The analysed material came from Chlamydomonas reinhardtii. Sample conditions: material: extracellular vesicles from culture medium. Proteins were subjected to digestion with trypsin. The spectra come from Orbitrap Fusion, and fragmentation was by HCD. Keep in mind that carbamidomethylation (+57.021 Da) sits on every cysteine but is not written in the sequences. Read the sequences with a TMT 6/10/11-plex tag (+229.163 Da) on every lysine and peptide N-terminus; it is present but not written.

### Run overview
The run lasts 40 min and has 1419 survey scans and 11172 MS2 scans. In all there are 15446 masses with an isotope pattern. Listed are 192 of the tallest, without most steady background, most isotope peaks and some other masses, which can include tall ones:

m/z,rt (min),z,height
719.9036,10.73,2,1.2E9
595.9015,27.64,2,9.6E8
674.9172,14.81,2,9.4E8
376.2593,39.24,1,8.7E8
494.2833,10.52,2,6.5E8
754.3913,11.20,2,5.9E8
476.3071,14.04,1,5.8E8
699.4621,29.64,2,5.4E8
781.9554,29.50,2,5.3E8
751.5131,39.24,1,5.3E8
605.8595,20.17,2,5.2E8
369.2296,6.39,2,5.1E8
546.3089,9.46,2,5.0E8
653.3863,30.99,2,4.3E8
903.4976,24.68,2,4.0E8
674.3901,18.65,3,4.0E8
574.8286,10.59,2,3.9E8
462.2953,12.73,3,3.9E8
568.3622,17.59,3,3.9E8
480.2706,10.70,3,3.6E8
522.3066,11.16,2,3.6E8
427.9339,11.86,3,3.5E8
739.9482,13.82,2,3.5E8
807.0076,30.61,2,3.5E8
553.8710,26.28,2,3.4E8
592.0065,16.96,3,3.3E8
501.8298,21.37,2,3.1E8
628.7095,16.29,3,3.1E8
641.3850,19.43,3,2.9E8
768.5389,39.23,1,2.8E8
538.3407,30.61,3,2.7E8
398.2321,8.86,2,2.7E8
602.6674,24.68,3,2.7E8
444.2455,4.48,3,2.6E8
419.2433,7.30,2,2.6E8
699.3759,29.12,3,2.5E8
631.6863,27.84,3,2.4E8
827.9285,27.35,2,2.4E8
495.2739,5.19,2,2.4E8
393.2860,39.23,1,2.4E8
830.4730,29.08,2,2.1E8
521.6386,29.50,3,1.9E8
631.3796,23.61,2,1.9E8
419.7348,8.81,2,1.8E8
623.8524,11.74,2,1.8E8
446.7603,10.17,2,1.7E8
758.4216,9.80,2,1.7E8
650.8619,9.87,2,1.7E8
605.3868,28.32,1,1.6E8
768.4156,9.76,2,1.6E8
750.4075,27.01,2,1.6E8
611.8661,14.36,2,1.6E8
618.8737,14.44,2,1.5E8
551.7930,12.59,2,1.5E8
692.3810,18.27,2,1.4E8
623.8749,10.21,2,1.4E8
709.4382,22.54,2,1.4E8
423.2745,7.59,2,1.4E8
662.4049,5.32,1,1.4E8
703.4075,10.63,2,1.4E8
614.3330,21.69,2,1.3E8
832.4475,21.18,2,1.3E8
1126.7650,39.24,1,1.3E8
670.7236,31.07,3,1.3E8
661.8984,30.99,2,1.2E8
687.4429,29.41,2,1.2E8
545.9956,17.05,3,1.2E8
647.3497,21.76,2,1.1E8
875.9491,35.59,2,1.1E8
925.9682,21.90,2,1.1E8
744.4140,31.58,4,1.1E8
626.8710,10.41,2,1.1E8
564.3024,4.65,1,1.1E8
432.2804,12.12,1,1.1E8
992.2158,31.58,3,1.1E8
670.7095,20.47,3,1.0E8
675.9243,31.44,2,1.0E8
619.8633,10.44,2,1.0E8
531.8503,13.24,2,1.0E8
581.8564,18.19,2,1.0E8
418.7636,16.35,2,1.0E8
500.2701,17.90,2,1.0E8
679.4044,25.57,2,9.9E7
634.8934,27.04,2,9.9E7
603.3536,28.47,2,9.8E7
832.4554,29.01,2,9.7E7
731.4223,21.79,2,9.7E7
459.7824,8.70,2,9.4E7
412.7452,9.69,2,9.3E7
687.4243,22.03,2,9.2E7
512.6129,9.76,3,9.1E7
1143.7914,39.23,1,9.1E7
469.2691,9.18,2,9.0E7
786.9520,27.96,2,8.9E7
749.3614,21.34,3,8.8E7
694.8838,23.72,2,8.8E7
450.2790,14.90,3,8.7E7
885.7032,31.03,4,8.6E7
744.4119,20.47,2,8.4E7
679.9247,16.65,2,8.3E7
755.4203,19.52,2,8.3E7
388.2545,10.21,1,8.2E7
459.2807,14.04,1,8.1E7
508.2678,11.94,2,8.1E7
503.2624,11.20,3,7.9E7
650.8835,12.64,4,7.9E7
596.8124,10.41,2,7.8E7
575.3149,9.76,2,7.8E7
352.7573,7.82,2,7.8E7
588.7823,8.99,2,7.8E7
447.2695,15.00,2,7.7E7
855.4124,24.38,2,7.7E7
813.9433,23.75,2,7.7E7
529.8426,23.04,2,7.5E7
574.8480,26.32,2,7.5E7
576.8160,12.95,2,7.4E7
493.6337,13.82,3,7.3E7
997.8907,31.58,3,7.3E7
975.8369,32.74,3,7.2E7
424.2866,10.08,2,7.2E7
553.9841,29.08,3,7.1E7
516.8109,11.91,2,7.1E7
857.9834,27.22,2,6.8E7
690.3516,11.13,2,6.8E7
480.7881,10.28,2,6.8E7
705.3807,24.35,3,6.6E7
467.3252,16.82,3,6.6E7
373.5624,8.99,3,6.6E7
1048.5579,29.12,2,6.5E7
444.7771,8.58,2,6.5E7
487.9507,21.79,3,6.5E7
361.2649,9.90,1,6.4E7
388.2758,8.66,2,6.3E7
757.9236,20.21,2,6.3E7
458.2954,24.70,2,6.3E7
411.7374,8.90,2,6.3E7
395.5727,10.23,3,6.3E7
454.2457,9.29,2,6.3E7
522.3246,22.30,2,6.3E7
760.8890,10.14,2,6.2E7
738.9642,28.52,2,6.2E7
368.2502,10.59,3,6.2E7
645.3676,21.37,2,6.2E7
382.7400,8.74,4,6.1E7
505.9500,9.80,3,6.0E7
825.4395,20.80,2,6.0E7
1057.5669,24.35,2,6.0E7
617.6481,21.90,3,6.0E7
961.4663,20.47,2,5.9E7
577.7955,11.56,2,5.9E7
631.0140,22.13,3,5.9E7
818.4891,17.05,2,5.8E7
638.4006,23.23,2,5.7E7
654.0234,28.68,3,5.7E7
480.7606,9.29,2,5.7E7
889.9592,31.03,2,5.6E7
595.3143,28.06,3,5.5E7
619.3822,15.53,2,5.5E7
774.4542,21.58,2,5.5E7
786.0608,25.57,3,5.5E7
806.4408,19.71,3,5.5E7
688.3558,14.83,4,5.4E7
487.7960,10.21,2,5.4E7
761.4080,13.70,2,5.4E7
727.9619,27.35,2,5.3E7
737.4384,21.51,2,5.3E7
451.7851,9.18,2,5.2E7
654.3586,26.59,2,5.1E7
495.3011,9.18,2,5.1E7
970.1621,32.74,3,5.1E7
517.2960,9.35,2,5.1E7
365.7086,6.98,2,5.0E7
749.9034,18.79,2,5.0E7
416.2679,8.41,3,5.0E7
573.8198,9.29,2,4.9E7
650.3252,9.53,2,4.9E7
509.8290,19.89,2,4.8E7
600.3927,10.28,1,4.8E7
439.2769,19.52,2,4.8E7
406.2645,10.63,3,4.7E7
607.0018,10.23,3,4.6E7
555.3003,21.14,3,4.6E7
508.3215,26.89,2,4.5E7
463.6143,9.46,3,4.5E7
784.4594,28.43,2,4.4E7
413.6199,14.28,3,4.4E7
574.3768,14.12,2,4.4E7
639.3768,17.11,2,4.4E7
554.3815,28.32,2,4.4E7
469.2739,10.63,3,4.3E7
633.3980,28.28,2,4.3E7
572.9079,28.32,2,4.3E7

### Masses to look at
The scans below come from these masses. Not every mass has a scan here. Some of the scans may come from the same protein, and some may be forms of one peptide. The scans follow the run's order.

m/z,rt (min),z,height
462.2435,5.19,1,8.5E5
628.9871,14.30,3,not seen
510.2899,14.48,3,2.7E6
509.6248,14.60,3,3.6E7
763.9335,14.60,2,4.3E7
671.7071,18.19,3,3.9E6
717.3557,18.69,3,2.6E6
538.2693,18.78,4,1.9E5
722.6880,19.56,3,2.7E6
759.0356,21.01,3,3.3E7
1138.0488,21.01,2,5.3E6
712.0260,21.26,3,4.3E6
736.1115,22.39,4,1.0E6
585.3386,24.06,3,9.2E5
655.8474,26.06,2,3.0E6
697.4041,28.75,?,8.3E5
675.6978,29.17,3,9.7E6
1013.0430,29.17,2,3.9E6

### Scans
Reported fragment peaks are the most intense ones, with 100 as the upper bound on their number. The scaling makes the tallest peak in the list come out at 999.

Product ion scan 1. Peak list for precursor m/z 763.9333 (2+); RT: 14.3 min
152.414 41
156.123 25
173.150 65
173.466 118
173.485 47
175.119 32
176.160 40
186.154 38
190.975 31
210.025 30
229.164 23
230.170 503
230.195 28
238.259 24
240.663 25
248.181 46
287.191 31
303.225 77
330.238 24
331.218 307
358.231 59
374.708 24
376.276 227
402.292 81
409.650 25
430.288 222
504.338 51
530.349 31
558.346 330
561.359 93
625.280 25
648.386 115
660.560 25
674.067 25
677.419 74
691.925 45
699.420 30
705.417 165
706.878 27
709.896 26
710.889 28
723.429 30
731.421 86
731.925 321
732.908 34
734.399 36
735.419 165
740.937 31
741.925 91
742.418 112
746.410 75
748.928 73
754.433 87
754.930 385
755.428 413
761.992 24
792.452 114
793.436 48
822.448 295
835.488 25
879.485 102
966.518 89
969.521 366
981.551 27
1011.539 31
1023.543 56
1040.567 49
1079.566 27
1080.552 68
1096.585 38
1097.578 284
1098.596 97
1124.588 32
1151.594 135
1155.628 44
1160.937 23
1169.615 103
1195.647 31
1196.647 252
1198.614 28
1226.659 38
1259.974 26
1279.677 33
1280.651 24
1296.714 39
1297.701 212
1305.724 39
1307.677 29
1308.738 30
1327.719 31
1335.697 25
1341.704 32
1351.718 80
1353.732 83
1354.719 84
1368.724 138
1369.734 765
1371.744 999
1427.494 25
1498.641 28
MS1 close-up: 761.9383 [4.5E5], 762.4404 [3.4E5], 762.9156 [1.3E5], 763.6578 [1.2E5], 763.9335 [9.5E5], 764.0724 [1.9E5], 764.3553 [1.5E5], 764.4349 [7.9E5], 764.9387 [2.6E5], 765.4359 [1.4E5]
Ranking:
  TVQFSSSGQK, 99%
Protein: Ion transport domain-containing protein (CHLRE_10g434600v5, A0A2K3DA34)
Peak annotations: intact tag at 230.17, p-NH3++ at 755.43, p-H2O++ at 754.93, y7 at 969.52, b3 at 558.35, b1 at 331.22, y6 at 822.45, y8 at 1097.58, y9 at 1196.65, y1 at 376.28, b2 at 430.29, b4 at 705.42, y5 at 735.42, b9 at 1151.59, y4 at 648.39, b5 at 792.45, b6 at 879.49, y3 at 561.36, b7 at 966.52, a2 at 402.29, a1 at 303.23, a4 at 677.42, y8-NH3 at 1080.55, b8 at 1023.54, y2 at 504.34, a3 at 530.35, y8-H2O at 1079.57

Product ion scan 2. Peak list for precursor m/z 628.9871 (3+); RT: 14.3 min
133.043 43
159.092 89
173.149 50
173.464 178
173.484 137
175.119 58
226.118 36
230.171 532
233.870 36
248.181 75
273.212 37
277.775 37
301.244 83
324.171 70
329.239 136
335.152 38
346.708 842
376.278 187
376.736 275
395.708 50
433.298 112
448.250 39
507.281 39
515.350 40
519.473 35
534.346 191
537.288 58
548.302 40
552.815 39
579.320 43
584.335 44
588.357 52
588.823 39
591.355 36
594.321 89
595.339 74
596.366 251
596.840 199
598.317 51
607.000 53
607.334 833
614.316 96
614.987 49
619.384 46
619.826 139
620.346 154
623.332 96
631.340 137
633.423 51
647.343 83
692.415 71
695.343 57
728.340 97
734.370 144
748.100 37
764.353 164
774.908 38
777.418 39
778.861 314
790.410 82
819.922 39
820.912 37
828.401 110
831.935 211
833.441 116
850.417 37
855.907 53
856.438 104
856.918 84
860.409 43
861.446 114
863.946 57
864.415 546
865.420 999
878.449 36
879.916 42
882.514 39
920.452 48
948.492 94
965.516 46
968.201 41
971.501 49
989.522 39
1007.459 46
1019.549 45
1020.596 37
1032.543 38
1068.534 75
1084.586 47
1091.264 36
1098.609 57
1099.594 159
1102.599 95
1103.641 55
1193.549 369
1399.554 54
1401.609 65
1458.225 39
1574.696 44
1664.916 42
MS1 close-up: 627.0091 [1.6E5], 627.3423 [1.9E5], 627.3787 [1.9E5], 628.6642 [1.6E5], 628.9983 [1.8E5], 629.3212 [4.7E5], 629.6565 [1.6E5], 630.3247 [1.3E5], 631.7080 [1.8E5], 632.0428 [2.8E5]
Ranking:
  VTGCSWSADCRK, 80%
Protein: Ion transport domain-containing protein (CHLRE_10g434600v5, A0A2K3DA34), if the peptide is right
Peak annotations: y3++ at 346.71, intact tag at 230.17, b9 at 1193.55, y11++ at 778.86, y1 at 376.28, b5 at 734.37, b1 at 329.24, y5-NH3 at 861.45, y10++ at 728.34, y6-NH3 at 948.49, Imm-W at 159.09, b4 at 647.34, a1 at 301.24, y4-NH3 at 790.41, y3 at 692.42, y4-NH3++ at 395.71, b6 at 920.45, y6 at 965.52, Imm-C(cam) at 133.04, y2-NH3 at 515.35

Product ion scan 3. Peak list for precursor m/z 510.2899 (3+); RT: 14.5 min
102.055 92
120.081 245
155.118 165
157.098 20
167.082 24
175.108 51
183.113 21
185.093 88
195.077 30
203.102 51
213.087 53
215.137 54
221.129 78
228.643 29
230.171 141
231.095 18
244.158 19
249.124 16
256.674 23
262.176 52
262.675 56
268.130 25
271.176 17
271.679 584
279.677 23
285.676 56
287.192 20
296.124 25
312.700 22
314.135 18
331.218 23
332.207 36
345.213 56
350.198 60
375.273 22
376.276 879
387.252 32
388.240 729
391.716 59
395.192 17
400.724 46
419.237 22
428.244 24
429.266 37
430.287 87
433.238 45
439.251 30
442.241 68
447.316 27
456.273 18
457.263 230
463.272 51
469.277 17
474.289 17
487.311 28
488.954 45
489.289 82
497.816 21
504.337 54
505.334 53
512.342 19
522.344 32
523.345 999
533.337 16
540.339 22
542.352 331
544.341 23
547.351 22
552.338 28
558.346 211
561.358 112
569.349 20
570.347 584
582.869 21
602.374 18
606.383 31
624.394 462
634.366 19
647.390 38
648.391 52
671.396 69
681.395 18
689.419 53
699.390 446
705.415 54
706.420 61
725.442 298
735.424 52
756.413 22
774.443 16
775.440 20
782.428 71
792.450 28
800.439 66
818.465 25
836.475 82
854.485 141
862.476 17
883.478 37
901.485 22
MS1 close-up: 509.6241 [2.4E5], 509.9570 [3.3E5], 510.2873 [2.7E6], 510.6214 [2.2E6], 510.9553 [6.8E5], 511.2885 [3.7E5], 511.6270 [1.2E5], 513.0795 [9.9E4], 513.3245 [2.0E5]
Ranking:
  TVQFSSSGQK as its M+2 isotope, 90%
Protein: Ion transport domain-containing protein (CHLRE_10g434600v5, A0A2K3DA34)
Peak annotations: y1 at 376.28, Imm-F at 120.08, b3 at 558.35, intact tag at 230.17, y3 at 561.36, b2 at 430.29, b4 isotope at 706.42, b4 at 705.42, y2 at 504.34, y4 at 648.39, y5 at 735.42, b5 at 792.45, y2-NH3 at 487.31, b1 at 331.22, b3-H2O at 540.34, b5-H2O isotope at 775.44, y2-NH3++ at 244.16, b5-H2O at 774.44

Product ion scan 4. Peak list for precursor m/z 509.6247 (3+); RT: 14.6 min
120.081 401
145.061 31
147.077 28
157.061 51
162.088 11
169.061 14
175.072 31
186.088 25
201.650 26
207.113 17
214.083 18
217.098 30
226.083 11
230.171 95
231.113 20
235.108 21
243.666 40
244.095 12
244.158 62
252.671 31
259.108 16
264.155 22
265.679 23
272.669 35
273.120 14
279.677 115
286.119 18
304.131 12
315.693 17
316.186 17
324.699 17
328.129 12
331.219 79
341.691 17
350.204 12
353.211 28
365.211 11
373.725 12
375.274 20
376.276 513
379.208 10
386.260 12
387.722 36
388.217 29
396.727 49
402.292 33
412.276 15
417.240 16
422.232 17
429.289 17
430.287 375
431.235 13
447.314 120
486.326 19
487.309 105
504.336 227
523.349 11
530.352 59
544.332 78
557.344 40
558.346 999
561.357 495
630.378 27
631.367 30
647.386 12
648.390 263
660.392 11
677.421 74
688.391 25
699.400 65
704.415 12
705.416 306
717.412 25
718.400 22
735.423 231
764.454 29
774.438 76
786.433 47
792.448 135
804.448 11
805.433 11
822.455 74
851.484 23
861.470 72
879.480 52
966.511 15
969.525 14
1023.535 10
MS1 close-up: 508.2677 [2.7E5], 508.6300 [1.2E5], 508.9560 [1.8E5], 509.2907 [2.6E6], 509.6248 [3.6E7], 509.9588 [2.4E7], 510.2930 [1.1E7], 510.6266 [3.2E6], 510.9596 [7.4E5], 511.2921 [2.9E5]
Same neutral mass as scan 1, at another charge and at about the same time. The peaks in common include that scan's b8, y1, y2, y3, y4, y5, y6 and y7.
Ranking:
  TVQFSSSGQK, 99%
Protein: Ion transport domain-containing protein (CHLRE_10g434600v5, A0A2K3DA34)
Peak annotations: b3 at 558.35, y1 at 376.28, y3 at 561.36, Imm-F at 120.08, b2 at 430.29, b4 at 705.42, y4 at 648.39, y5 at 735.42, y2 at 504.34, b5 at 792.45, y2-NH3 at 487.31, intact tag at 230.17, b1 at 331.22, y3-NH3 at 544.33, b5-H2O at 774.44, y6 at 822.46, a4 at 677.42, b6-H2O at 861.47, y2-NH3++ at 244.16, a3 at 530.35, b6 at 879.48, int(SS-H2O) at 157.06, y3-NH3++ at 272.67, a2 at 402.29, y2++ at 252.67, int(SS) at 175.07, int(SG) at 145.06, int(FS-H2O) at 217.10, y4-NH3 at 631.37, a5 at 764.45, int(SS-CO) at 147.08, y4-H2O at 630.38, int(GQ) at 186.09, b4-NH3 at 688.39, y5-H2O at 717.41, a6 at 851.48, y5-NH3 at 718.40, int(FS) at 235.11, y2-H2O at 486.33, int(FS-CO) at 207.11, y4++ at 324.70, y4-NH3++ at 316.19, y4-H2O++ at 315.69, b2-H2O at 412.28, b7 at 966.51, int(SGQ) at 273.12, y7 at 969.53, y6-NH3 at 805.43, y6-H2O at 804.45, b8 at 1023.54

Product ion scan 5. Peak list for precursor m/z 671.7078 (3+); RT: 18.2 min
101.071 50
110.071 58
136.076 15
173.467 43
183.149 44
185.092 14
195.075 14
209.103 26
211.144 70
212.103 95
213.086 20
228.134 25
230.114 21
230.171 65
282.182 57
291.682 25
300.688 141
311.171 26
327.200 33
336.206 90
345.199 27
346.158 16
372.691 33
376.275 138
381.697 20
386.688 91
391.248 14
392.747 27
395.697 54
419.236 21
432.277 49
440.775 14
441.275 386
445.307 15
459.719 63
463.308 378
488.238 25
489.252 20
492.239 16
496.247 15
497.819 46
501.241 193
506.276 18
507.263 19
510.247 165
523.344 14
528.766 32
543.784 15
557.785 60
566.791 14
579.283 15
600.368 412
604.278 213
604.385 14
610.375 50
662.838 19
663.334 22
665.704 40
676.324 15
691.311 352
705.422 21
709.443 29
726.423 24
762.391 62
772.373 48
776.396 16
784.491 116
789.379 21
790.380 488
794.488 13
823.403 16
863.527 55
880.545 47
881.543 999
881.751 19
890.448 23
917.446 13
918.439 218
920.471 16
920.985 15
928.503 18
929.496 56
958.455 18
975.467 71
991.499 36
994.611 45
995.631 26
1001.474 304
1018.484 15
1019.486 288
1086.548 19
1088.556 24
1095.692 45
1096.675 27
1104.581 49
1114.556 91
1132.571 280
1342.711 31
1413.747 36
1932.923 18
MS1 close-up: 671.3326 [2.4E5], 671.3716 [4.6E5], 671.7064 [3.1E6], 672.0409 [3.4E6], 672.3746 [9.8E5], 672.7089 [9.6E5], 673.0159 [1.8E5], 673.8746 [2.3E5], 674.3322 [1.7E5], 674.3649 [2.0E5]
Ranking:
  DSGN[+0.9840]SVQTLPLAHSK, 99%
Protein: Ion transport domain-containing protein (CHLRE_10g434600v5, A0A2K3DA34)
Peak annotations: y6 at 881.54, b6 at 790.38, y3 at 600.37, y6++ at 441.28, y2 at 463.31, b5 at 691.31, b8-H2O at 1001.47, b8 at 1019.49, b9 at 1132.57, b7 at 918.44, b4 at 604.28, y3++ at 300.69, y1 at 376.28, y5 at 784.49, int(QT-H2O) at 212.10, b9-H2O at 1114.56, y4++ at 336.21, int(LP) at 211.14, intact tag at 230.17, Imm-H at 110.07, int(PLA) at 282.18, y6-H2O at 863.53, Imm-Q at 101.07, a9 at 1104.58, b6-H2O at 772.37, y7++ at 497.82, int(LP-CO) at 183.15, p-H2O+++ at 665.70, b12 at 1413.75, y4-H2O++ at 327.20, b11 at 1342.71, b1 at 345.20, y5++ at 392.75, int(AH) at 209.10, int(VQ) at 228.13, y3-H2O++ at 291.68, a7 at 890.45, int(QT) at 230.11, y11++ at 705.42, b3 at 489.25, int(PLAHS) at 506.28

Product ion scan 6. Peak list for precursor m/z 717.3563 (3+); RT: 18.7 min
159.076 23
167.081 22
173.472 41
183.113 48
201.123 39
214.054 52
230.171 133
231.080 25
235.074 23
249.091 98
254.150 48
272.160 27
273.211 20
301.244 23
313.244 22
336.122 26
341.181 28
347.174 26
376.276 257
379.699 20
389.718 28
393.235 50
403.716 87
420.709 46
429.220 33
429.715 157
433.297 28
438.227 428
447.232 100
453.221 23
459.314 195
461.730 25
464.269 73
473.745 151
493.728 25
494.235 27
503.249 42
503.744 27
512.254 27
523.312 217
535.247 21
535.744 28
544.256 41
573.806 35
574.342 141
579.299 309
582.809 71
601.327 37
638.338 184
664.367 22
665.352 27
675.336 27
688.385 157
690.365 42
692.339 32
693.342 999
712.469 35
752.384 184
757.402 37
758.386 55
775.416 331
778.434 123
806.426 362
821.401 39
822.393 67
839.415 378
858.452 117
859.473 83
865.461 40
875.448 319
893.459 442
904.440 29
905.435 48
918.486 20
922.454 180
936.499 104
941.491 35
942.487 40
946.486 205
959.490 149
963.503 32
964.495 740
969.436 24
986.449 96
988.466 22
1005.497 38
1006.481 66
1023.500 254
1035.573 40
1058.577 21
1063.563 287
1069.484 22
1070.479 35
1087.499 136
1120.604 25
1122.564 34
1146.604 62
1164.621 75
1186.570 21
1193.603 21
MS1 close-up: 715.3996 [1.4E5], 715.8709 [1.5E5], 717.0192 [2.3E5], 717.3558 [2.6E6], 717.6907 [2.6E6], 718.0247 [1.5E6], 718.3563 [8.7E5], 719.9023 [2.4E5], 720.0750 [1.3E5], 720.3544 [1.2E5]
Ranking:
  YADNISAVTM[+15.9949]SNDM[+15.9949]K, 99%
Protein: Ion transport domain-containing protein (CHLRE_10g434600v5, A0A2K3DA34)
Peak annotations: b4 at 693.34, b7 at 964.50, b6 at 893.46, y5 at 839.42, b5 at 806.43, y5-CH4SO at 775.42, b6-H2O at 875.45, b3 at 579.30, b8 at 1063.56, y1 at 376.28, y7-CH4SO at 1023.50, y2 at 523.31, b7-H2O at 946.49, y2-CH4SO at 459.31, y4 at 752.38, y3 at 638.34, y6-CH4SO at 922.45, y4-CH4SO at 688.39, y3-CH4SO at 574.34, y7 at 1087.50, intact tag at 230.17, a5 at 778.43, a7 at 936.50, int(TM[+15.9949]) at 249.09, y6 at 986.45, b9 at 1164.62, b2 at 464.27, y5-NH3 at 822.39, b9-H2O at 1146.60, b1 at 393.24, int(IS-H2O) at 183.11, int(ISA-H2O) at 254.15, y7++ at 544.26, a6 at 865.46, a8 at 1035.57, y5-H2O at 821.40, int(IS) at 201.12, y7-NH3 at 1070.48, y8-CH4SO at 1122.56, y7-NH3++ at 535.74, y7-CH4SO++ at 512.25, int(ISA) at 272.16, b4-H2O at 675.34, int(TM[+15.9949]S) at 336.12, y6-CH4SO++ at 461.73, int(TM[+15.9949]-H2O) at 231.08, y6++ at 493.73, int(M[+15.9949]S) at 235.07, int(SA) at 159.08, y7-H2O at 1069.48, y9-CH4SO at 1193.60, y7-H2O++ at 535.25, y8 at 1186.57

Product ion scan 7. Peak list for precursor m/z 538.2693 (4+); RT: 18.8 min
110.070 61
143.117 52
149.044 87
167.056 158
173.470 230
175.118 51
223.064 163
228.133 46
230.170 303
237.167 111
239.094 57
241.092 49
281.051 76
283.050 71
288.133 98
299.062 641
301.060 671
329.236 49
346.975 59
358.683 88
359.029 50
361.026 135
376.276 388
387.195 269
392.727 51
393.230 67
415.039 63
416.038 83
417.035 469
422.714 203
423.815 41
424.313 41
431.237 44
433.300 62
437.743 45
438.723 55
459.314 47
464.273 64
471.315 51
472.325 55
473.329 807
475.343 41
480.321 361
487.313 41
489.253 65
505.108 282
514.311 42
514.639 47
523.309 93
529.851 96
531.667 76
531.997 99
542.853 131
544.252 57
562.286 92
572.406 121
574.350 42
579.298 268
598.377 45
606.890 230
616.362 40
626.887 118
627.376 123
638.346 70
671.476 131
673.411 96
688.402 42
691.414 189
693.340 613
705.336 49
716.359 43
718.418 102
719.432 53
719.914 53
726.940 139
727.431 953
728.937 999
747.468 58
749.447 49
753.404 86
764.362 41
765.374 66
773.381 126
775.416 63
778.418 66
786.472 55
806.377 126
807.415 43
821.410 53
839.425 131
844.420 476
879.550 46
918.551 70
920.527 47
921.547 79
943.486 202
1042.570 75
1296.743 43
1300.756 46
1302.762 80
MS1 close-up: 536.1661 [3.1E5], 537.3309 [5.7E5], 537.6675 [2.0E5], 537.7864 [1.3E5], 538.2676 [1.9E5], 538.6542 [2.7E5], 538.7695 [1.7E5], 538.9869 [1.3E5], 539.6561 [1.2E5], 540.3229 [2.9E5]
Same neutral mass as scan 6, in a different charge state and at about the same time. Shared peaks include that scan's b2, b3, b4, y1, y2, y3, y5 and y7++.
Ranking:
  YADNISAVTM[+15.9949]SNDM[+15.9949]K, 90%
Protein: Ion transport domain-containing protein (CHLRE_10g434600v5, A0A2K3DA34)
Peak annotations: b4 at 693.34, y1 at 376.28, intact tag at 230.17, b3 at 579.30, y5 at 839.43, y2 at 523.31, y3 at 638.35, b1 at 393.23, b2 at 464.27, y5-CH4SO at 775.42, y7++ at 544.25, y5-H2O at 821.41, y2-CH4SO at 459.31

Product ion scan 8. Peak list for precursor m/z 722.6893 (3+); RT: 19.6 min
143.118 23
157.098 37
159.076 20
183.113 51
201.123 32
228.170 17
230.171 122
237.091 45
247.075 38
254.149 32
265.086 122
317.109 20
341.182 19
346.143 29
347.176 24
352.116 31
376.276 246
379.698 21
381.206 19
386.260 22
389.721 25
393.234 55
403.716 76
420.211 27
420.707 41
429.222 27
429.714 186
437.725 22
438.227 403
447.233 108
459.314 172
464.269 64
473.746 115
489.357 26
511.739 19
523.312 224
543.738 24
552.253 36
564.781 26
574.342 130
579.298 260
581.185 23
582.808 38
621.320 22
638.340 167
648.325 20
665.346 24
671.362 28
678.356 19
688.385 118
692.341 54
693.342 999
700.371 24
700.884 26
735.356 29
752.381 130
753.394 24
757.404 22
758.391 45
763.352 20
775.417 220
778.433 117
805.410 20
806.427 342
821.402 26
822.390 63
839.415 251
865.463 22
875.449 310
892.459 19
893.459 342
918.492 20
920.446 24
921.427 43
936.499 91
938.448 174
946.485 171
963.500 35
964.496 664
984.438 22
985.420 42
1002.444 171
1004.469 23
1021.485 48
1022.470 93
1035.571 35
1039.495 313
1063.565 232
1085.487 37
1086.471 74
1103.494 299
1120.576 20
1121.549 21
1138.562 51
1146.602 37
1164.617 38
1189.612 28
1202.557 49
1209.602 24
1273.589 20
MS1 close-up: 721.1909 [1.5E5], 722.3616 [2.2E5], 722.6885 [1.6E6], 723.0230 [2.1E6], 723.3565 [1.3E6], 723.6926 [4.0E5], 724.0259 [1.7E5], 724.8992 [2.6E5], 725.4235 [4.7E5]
Compared with scan 7, the neutral mass is about 16.00 Da heavier. The peaks in common include that scan's b1, b2, b3, b4, y1, y2, y3 and y5. Shifted by that mass, divided by the ion's charge: that scan's y7++ to 552.25.
Ranking:
  YADNISAVTM[+31.9898]SNDM[+15.9949]K, 90%
Protein: Ion transport domain-containing protein (CHLRE_10g434600v5, A0A2K3DA34)
Peak annotations: b4 at 693.34, b7 at 964.50, b5 at 806.43, b6 at 893.46, y7-CH4SO at 1039.50, b6-H2O at 875.45, y7 at 1103.49, b3 at 579.30, y5 at 839.42, y1 at 376.28, b8 at 1063.57, y2 at 523.31, y5-CH4SO at 775.42, y6-CH4SO at 938.45, y2-CH4SO at 459.31, y6 at 1002.44, b7-H2O at 946.49, y3 at 638.34, y4 at 752.38, y3-CH4SO at 574.34, int(TM[+31.9898]) at 265.09, intact tag at 230.17, y4-CH4SO at 688.39, a5 at 778.43, a7 at 936.50, y7-NH3 at 1086.47, b2 at 464.27, y5-NH3 at 822.39, b1 at 393.23, y8-CH4SO at 1138.56, int(IS-H2O) at 183.11, y8 at 1202.56, int(TM[+31.9898]-CO) at 237.09, y6-NH3 at 985.42, b9 at 1164.62, int(TM[+31.9898]-H2O) at 247.08, y7-H2O at 1085.49, b9-H2O at 1146.60, y7++ at 552.25, a8 at 1035.57, int(IS) at 201.12, int(TM[+31.9898]S) at 352.12, y4-NH3 at 735.36, y5++ at 420.21, y5-H2O at 821.40, y7-NH3++ at 543.74, a4 at 665.35, y9-CH4SO at 1209.60, a6 at 865.46, y6-H2O at 984.44, y9 at 1273.59, int(SA) at 159.08, int(SND) at 317.11

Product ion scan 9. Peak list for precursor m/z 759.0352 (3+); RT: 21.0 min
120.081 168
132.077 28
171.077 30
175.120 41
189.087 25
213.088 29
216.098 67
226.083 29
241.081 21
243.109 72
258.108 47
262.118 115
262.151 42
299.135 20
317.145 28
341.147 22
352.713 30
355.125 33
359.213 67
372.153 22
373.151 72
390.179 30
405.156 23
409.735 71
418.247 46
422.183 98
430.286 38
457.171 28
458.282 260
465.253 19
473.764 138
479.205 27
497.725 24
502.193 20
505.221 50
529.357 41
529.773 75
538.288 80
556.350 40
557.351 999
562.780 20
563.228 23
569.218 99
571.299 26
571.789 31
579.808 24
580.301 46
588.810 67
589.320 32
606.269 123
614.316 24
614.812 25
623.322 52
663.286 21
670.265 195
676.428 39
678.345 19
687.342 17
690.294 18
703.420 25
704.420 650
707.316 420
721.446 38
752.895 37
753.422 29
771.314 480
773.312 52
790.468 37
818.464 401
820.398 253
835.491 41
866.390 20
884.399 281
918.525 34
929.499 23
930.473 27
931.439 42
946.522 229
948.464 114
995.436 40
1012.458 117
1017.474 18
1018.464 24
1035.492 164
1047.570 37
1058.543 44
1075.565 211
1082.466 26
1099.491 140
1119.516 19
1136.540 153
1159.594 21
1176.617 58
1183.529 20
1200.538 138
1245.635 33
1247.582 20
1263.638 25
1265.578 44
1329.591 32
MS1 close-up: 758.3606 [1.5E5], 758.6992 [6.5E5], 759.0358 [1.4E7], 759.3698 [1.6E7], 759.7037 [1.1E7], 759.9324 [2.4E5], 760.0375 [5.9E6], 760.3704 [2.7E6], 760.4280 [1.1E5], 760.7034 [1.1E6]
Ranking:
  EVVFNQETSQLTTM[+15.9949]CSR, 99%
Protein: Ion transport domain-containing protein (CHLRE_10g434600v5, A0A2K3DA34)
Peak annotations: b3 at 557.35, b4 at 704.42, y6 at 771.31, y6-CH4SO at 707.32, b5 at 818.46, y7 at 884.40, b2 at 458.28, y7-CH4SO at 820.40, b6 at 946.52, b7 at 1075.57, y5 at 670.27, Imm-F at 120.08, y9-CH4SO at 1035.49, y10-CH4SO at 1136.54, y9 at 1099.49, y10 at 1200.54, y5-CH4SO at 606.27, y8 at 1012.46, int(FN) at 262.12, y8-CH4SO at 948.46, y4 at 569.22, y3 at 422.18, int(NQ) at 243.11, int(SQ) at 216.10, b1 at 359.21, b8 at 1176.62, y4-CH4SO at 505.22, int(QE) at 258.11, y11-CH4SO at 1265.58, b7-NH3 at 1058.54, y2 at 262.15, y1 at 175.12, a3 at 529.36, y8-NH3 at 995.44, a4 at 676.43, a2 at 430.29, a7 at 1047.57, a5 at 790.47, a6 at 918.53, b9-H2O at 1245.64, y11 at 1329.59, int(TS-H2O) at 171.08, int(FNQ) at 390.18, int(TSQ) at 317.15, y9-NH3 at 1082.47, b9 at 1263.64, int(TS) at 189.09, y8-H2O++ at 497.73, y3-NH3 at 405.16, b6-NH3 at 929.50, int(NQE) at 372.15, b8-NH3 at 1159.59, y7-H2O at 866.39, int(TSQ-H2O) at 299.14

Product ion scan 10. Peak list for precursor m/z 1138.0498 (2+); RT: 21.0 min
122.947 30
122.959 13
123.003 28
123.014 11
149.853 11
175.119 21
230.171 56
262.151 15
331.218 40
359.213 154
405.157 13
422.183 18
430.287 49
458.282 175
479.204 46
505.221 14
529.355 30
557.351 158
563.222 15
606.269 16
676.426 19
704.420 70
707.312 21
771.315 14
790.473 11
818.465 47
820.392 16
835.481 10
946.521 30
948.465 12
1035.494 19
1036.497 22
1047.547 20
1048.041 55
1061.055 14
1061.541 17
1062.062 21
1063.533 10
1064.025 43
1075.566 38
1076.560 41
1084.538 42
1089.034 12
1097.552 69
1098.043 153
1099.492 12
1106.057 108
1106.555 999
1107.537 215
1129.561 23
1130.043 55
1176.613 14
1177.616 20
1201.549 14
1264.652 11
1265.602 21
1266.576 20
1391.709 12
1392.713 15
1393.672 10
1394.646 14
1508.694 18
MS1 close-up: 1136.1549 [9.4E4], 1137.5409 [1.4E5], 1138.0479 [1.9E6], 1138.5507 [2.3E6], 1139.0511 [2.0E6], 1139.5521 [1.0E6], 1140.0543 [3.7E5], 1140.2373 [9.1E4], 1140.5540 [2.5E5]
The same neutral mass as scan 9, at another charge and at about the same time. Recurring here: scan 9's b6, b7, b8, y1, y2, y3, y6 and y9.
Ranking:
  EVVFNQETSQLTTM[+15.9949]CSR, 99%
Protein: Ion transport domain-containing protein (CHLRE_10g434600v5, A0A2K3DA34)
Peak annotations: b2 at 458.28, b3 at 557.35, b1 at 359.21, p-CH4SO++ at 1106.06, b4 at 704.42, intact tag at 230.17, a2 at 430.29, b5 at 818.47, b7 isotope at 1076.56, a1 at 331.22, b7 at 1075.57, b6 at 946.52, a3 at 529.36, y9-CH4SO isotope at 1036.50, y1 at 175.12, y6-CH4SO at 707.31, a4 at 676.43, y9-CH4SO at 1035.49, y3 at 422.18, y5-CH4SO at 606.27, y2 at 262.15, b10 isotope at 1392.71, b8 at 1176.61, y6 at 771.32, y4-CH4SO at 505.22, y3-NH3 at 405.16, y8-CH4SO at 948.47, b10 at 1391.71, y9 at 1099.49, a5 at 790.47

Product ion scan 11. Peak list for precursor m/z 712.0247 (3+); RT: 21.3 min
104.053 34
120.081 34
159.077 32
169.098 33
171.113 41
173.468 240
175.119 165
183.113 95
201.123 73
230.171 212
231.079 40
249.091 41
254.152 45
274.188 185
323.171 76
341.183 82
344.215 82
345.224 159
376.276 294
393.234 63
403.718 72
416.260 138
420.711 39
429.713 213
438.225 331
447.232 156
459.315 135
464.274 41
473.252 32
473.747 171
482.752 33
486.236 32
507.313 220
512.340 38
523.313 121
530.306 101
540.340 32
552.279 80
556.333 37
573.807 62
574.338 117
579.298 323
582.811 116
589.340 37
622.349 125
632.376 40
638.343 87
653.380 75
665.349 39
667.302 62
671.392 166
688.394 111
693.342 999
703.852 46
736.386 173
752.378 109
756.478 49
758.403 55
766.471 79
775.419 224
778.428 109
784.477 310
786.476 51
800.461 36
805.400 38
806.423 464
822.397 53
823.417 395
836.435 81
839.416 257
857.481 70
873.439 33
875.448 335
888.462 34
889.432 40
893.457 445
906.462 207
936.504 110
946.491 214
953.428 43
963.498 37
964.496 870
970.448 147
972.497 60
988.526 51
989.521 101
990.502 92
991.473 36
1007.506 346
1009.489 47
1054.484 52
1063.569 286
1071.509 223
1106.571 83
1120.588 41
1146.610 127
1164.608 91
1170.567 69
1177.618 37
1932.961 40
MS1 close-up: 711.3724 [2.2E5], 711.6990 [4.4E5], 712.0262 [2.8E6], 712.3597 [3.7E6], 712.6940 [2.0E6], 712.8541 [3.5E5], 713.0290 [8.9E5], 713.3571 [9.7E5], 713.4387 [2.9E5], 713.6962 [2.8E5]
Compared with scan 6, the neutral mass is about 15.99 Da lighter. The peaks in common include scan 6's b7, b8, b9, y1, y2, y3, y4 and y5. Shifted by that mass: scan 6's y6 to 970.45, y7 to 1071.51, y8 to 1170.57.
Ranking:
  YADNISAVTMSNDM[+15.9949]K, 65%
  YADNISAVTM[+15.9949]SNDMK, 35%
Same sequence; the site is what is uncertain.
Protein: Ion transport domain-containing protein (CHLRE_10g434600v5, A0A2K3DA34)
Peak annotations (top candidate): b4 at 693.34, b7 at 964.50, b5 at 806.42, b6 at 893.46, y7-CH4SO at 1007.51, b6-H2O at 875.45, b3 at 579.30, y1 at 376.28, b8 at 1063.57, y5 at 839.42, y5-CH4SO at 775.42, y7 at 1071.51, b7-H2O at 946.49, intact tag at 230.17, y6-CH4SO at 906.46, y6 at 970.45, y2-CH4SO at 459.32, b9-H2O at 1146.61, y2 at 523.31, a7 at 936.50, a5 at 778.43, y4 at 752.38, int(IS-H2O) at 183.11, b9 at 1164.61, y3 at 638.34, y8-CH4SO at 1106.57, int(IS) at 201.12, y8 at 1170.57, b1 at 393.23, y5-NH3 at 822.40, y7-NH3 at 1054.48, y6-NH3 at 953.43, int(AV) at 171.11, b2 at 464.27, a4 at 665.35, y9-CH4SO at 1177.62, Imm-M at 104.05, int(SA) at 159.08
Likely interfering peptide: VGTSFDQPTDGPAGSTVLR [z=3] - y1 at 175.12, b4 at 574.34, y6 at 632.38, y8 at 800.46, b6 at 836.44, y9 at 857.48

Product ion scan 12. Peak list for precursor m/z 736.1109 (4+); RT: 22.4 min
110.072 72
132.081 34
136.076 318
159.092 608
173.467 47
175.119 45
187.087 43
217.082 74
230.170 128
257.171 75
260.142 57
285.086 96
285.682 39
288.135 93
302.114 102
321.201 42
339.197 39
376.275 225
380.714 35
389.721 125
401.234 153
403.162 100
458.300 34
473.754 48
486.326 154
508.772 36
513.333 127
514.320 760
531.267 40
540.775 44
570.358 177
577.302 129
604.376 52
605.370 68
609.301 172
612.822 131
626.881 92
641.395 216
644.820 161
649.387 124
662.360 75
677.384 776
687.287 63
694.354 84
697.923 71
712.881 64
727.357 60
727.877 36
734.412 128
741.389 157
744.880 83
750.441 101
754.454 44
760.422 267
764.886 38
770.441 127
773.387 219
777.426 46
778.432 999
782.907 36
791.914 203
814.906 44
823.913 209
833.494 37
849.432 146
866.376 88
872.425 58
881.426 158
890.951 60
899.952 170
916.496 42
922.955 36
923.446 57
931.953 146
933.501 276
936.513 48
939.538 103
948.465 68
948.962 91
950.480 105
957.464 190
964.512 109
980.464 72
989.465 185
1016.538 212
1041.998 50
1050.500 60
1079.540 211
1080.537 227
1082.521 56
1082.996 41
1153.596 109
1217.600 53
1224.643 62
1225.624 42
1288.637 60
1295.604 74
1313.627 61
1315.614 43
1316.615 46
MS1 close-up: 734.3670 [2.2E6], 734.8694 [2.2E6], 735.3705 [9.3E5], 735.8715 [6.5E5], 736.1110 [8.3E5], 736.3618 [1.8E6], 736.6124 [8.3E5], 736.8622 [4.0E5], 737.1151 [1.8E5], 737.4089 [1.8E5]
Ranking:
  GNLYTWDTDTGTVAHM[+15.9949]YEAGHK, 99%
Protein: Ion transport domain-containing protein (CHLRE_10g434600v5, A0A2K3DA34)
Peak annotations: b5 at 778.43, b4 at 677.38, b3 at 514.32, Imm-W at 159.09, Imm-Y at 136.08, y6 at 933.50, b5-H2O at 760.42, y7 at 1080.54, y1 at 376.28, y12++ at 773.39, y4 at 641.40, y7-CH4SO at 1016.54, b7 at 1079.54, y13++ at 823.91, y13-CH4SO++ at 791.91, y16-CH4SO++ at 957.46, y16++ at 989.47, y3 at 570.36, y8++ at 609.30, y15-CH4SO++ at 899.95, y9++ at 644.82, y14++ at 881.43, y12-CH4SO++ at 741.39, a3 at 486.33, b2 at 401.23, y15++ at 931.95, y14-CH4SO++ at 849.43, y9-CH4SO++ at 612.82, y8-CH4SO++ at 577.30, intact tag at 230.17, y2 at 513.33, y5 at 770.44, a4 at 649.39, y8-CH4SO at 1153.60, b6 at 964.51, int(WD) at 302.11, a5 at 750.44, int(TWD) at 403.16, int(TW) at 288.14, y10++ at 694.35, y11++ at 744.88, y2++ at 257.17, y10-CH4SO++ at 662.36, b9 at 1295.60, int(DT) at 217.08, y16-H2O++ at 980.46, Imm-H at 110.07, y11-CH4SO++ at 712.88, y9-CH4SO at 1224.64, y9 at 1288.64, y14-H2O++ at 872.43, y15-NH3++ at 923.45, int(TW-CO) at 260.14, y8 at 1217.60, a6 at 936.51, y13-H2O++ at 814.91, y7++ at 540.78, y4++ at 321.20, y3++ at 285.68, y7-CH4SO++ at 508.77, y15-H2O++ at 922.96

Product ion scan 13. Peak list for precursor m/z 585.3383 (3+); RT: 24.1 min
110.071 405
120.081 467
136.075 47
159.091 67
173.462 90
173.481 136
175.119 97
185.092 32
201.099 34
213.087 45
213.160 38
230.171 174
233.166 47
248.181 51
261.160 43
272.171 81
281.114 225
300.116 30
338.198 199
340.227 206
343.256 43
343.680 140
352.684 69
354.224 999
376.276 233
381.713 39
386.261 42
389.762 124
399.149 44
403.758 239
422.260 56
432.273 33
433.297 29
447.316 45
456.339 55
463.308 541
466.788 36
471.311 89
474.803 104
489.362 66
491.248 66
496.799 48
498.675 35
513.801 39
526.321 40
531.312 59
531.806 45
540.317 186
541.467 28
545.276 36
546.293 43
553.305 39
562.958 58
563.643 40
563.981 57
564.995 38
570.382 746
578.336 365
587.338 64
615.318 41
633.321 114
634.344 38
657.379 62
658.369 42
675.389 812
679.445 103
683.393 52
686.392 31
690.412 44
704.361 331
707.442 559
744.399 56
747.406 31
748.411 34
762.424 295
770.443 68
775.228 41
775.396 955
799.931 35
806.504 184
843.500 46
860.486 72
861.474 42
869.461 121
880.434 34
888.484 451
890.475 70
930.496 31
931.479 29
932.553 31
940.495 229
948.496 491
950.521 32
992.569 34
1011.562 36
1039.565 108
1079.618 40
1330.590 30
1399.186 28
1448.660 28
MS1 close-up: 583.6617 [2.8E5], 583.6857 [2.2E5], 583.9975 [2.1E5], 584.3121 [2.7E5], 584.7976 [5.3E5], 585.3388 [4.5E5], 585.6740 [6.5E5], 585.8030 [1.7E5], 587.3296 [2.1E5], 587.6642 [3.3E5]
Ranking:
  ILNHVWSPN[+0.9840]SK, 99%
Protein: Ion transport domain-containing protein (CHLRE_10g434600v5, A0A2K3DA34)
Peak annotations: b4++ at 354.22, y4 at 675.39, b3 at 570.38, b4 at 707.44, y2 at 463.31, y6 at 948.50, Imm-H at 110.07, y3 at 578.34, y5 at 762.42, b5++ at 403.76, y1 at 376.28, y4++ at 338.20, b7++ at 540.32, b5 at 806.50, intact tag at 230.17, a4 at 679.45, Imm-W at 159.09, y4-H2O at 657.38, b7-H2O++ at 531.31, b2 at 456.34, b6++ at 496.80, b7-NH3++ at 531.81, int(PN[+0.9840]) at 213.09, b4-NH3 at 690.41, b1 at 343.26, b7 at 1079.62, y5++ at 381.71, int(SP) at 185.09, y6-H2O at 930.50, y6-NH3 at 931.48

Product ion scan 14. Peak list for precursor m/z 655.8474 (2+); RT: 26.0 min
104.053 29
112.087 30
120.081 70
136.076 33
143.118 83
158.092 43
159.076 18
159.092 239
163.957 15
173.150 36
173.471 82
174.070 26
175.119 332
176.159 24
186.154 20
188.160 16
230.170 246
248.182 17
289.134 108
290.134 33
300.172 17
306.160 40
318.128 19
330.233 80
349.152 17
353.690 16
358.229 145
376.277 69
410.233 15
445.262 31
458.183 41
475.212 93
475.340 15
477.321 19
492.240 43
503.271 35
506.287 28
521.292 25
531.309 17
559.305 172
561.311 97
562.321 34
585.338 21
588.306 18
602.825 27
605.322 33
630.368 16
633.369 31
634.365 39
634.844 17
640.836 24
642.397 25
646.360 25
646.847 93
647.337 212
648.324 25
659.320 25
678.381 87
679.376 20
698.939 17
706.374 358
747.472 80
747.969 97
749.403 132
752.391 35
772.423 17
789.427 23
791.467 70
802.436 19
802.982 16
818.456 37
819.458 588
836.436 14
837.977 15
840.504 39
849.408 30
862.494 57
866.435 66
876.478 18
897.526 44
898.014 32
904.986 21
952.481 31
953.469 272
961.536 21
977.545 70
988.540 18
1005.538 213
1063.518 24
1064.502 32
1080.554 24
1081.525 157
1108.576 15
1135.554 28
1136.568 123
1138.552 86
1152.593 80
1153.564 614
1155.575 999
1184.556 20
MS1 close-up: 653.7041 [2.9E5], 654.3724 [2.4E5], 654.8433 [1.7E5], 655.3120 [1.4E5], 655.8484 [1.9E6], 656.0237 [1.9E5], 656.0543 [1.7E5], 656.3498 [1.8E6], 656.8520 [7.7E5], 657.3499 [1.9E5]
Ranking:
  QSNFLWMR, 99%
Protein: Ion transport domain-containing protein (CHLRE_10g434600v5, A0A2K3DA34)
Peak annotations: b5 at 819.46, b4 at 706.37, y1 at 175.12, y7 at 953.47, intact tag at 230.17, Imm-W at 159.09, b6 at 1005.54, p-NH3++ at 647.34, b3 at 559.31, b1 at 358.23, b7 at 1136.57, y2-NH3 at 289.13, y3-NH3 at 475.21, p-H2O++ at 646.85, a4 at 678.38, a1 at 330.23, a5 at 791.47, Imm-F at 120.08, a6 at 977.55, y6 at 866.44, y3 at 492.24, y1-NH3 at 158.09, y2 at 306.16, y5 at 752.39, int(WM-CO) at 290.13, y4 at 605.32, b2 at 445.26, Imm-R-NH3 at 112.09, y6-NH3 at 849.41, Imm-M at 104.05, int(WM) at 318.13, b5-NH3 at 802.44, int(SNF) at 349.15, a3 at 531.31, int(LW) at 300.17, a7 at 1108.58

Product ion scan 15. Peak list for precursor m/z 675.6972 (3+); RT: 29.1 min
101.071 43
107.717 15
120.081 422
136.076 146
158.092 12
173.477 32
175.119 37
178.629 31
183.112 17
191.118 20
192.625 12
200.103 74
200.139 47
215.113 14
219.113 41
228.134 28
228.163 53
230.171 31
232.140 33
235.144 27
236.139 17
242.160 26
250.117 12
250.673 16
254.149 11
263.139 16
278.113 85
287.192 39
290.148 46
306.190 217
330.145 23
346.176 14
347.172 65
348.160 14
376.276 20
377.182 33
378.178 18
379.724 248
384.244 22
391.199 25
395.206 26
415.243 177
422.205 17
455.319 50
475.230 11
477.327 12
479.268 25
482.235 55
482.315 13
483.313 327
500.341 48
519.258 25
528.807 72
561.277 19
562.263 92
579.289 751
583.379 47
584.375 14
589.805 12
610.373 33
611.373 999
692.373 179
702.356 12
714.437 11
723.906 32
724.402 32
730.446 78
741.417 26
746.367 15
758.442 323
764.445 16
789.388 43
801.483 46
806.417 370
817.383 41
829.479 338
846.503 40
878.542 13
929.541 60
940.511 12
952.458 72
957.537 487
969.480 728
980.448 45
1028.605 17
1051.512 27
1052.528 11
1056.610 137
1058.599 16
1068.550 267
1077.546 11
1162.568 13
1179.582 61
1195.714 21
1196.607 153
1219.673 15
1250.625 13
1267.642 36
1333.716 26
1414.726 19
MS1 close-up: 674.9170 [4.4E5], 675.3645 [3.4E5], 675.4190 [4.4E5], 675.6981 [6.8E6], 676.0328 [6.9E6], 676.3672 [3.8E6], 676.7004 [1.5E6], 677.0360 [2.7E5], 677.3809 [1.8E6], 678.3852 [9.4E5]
Ranking:
  GPVQFAQVYNLPSYGR, 99%
Protein: Ion transport domain-containing protein (CHLRE_10g434600v5, A0A2K3DA34)
Peak annotations: b4 at 611.37, y5 at 579.29, y8 at 969.48, b7 at 957.54, Imm-F at 120.08, y7 at 806.42, b6 at 829.48, b3 at 483.31, b5 at 758.44, y9 at 1068.55, y6 at 692.37, y10 at 1196.61, Imm-Y at 136.08, b8 at 1056.61, y5-NH3 at 562.26, int(YN) at 278.11, a5 at 730.45, int(AQ) at 200.10, y8-NH3 at 952.46, int(QFA) at 347.17, y10-NH3 at 1179.58, a7 at 929.54, y4 at 482.24, a3 at 455.32, a4 at 583.38, int(VQ-CO) at 200.14, y5++ at 290.15, a6 at 801.48, y7-NH3 at 789.39, Imm-Q at 101.07, int(FA) at 219.11, b1 at 287.19, y1 at 175.12, y11 at 1267.64, int(VYN) at 377.18, y2 at 232.14, intact tag at 230.17, int(VQ) at 228.13, int(VY-CO) at 235.14, b10 at 1333.72, y3 at 395.21, b5-NH3 at 741.42, int(QVY) at 391.20, b2 at 384.24, int(FA-CO) at 191.12, y5-H2O at 561.28, y12 at 1414.73, y3-NH3 at 378.18, a8 at 1028.61, int(VY) at 263.14, b9 at 1219.67, y2-NH3 at 215.11, y11-NH3 at 1250.63, y10-H2O++ at 589.81, y1-NH3 at 158.09, b7-NH3 at 940.51, int(YN-CO) at 250.12, int(QFAQ) at 475.23

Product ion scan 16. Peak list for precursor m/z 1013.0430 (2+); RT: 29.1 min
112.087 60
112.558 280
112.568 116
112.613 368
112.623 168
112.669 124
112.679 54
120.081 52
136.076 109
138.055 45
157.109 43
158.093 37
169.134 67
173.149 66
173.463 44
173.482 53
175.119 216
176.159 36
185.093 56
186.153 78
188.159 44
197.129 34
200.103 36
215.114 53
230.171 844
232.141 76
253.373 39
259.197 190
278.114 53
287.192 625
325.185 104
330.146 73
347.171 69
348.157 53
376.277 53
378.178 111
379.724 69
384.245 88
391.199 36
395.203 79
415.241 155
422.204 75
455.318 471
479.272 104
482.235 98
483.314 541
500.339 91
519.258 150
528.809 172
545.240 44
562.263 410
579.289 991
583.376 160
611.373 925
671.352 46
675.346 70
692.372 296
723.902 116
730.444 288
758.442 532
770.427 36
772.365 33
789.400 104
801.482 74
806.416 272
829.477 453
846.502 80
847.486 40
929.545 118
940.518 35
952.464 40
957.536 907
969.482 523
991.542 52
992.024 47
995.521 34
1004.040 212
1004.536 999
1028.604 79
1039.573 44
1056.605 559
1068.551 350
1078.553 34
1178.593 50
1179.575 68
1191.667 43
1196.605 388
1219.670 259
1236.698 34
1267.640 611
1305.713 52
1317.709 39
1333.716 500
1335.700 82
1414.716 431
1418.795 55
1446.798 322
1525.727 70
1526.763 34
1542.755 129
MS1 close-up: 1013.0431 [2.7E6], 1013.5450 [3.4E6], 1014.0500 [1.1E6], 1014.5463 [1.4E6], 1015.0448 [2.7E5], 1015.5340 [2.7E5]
The same neutral mass as scan 15, in a different charge state and at about the same time. Recurring here: that scan's y5, y6, y7, y8, y9, y10, y11 and y12.
Ranking:
  GPVQFAQVYNLPSYGR, 99%
Protein: Ion transport domain-containing protein (CHLRE_10g434600v5, A0A2K3DA34)
Peak annotations: p-NH3++ at 1004.54, y5 at 579.29, b4 at 611.37, b7 at 957.54, intact tag at 230.17, b1 at 287.19, y11 at 1267.64, b8 at 1056.61, b3 at 483.31, b5 at 758.44, y8 at 969.48, b10 at 1333.72, a3 at 455.32, b6 at 829.48, y12 at 1414.72, y5-NH3 at 562.26, y10 at 1196.61, y9 at 1068.55, b11 at 1446.80, y6 at 692.37, a5 at 730.44, y7 at 806.42, b9 at 1219.67, y1 at 175.12, p-H2O++ at 1004.04, a1 at 259.20, a4 at 583.38, a7 at 929.55, y3-NH3 at 378.18, Imm-Y at 136.08, int(PVQ) at 325.19, y4 at 482.24, b2 at 384.25, a8 at 1028.60, y3 at 395.20, y2 at 232.14, a6 at 801.48, int(PSY-H2O) at 330.15, y6-NH3 at 675.35, int(QFA) at 347.17, y10-NH3 at 1179.58, int(PV-CO) at 169.13, Imm-R-NH3 at 112.09, int(PS) at 185.09, a11 at 1418.80, y2-NH3 at 215.11, int(PSY) at 348.16, int(YN) at 278.11, a10 at 1305.71, Imm-F at 120.08, y10-H2O at 1178.59, int(PVQFAQ) at 671.35, b8-NH3 at 1039.57, y1-H2O at 157.11, a9 at 1191.67, y1-NH3 at 158.09, int(AQ) at 200.10, int(QVY) at 391.20, b7-NH3 at 940.52, int(PV) at 197.13

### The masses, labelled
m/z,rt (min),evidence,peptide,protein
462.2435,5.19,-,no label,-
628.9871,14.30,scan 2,VTGCSWSADCRK (uncertain),"Ion transport domain-containing protein (A0A2K3DA34), if the peptide is right"
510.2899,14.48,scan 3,TVQFSSSGQK as its M+2 isotope,Ion transport domain-containing protein (A0A2K3DA34)
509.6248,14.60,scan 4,TVQFSSSGQK,Ion transport domain-containing protein (A0A2K3DA34)
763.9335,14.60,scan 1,TVQFSSSGQK,Ion transport domain-containing protein (A0A2K3DA34)
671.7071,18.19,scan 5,DSGN[+0.9840]SVQTLPLAHSK,Ion transport domain-containing protein (A0A2K3DA34)
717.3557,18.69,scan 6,YADNISAVTM[+15.9949]SNDM[+15.9949]K,Ion transport domain-containing protein (A0A2K3DA34)
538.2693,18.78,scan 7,YADNISAVTM[+15.9949]SNDM[+15.9949]K,Ion transport domain-containing protein (A0A2K3DA34)
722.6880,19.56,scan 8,YADNISAVTM[+31.9898]SNDM[+15.9949]K,Ion transport domain-containing protein (A0A2K3DA34)
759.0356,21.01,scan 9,EVVFNQETSQLTTM[+15.9949]CSR,Ion transport domain-containing protein (A0A2K3DA34)
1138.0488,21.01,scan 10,EVVFNQETSQLTTM[+15.9949]CSR,Ion transport domain-containing protein (A0A2K3DA34)
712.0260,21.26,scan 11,YADNISAVTMSNDM[+15.9949]K (site uncertain),Ion transport domain-containing protein (A0A2K3DA34)
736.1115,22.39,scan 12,GNLYTWDTDTGTVAHM[+15.9949]YEAGHK,Ion transport domain-containing protein (A0A2K3DA34)
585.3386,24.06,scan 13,ILNHVWSPN[+0.9840]SK,Ion transport domain-containing protein (A0A2K3DA34)
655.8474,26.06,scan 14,QSNFLWMR,Ion transport domain-containing protein (A0A2K3DA34)
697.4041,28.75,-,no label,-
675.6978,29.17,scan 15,GPVQFAQVYNLPSYGR,Ion transport domain-containing protein (A0A2K3DA34)
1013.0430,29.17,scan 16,GPVQFAQVYNLPSYGR,Ion transport domain-containing protein (A0A2K3DA34)

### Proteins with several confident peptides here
- Scans 1, 3, 4, 5, 6, 7, 8, 9, 10, 11, 12, 13, 14, 15 and 16: 8 peptides of Ion transport domain-containing protein (CHLRE_10g434600v5, A0A2K3DA34). These scans cover residues 158-195, 362-371, 398-412, 530-540, 616-632, 849-863 and 1043-1050 of its 1857 residues. Scan 2 may belong here too.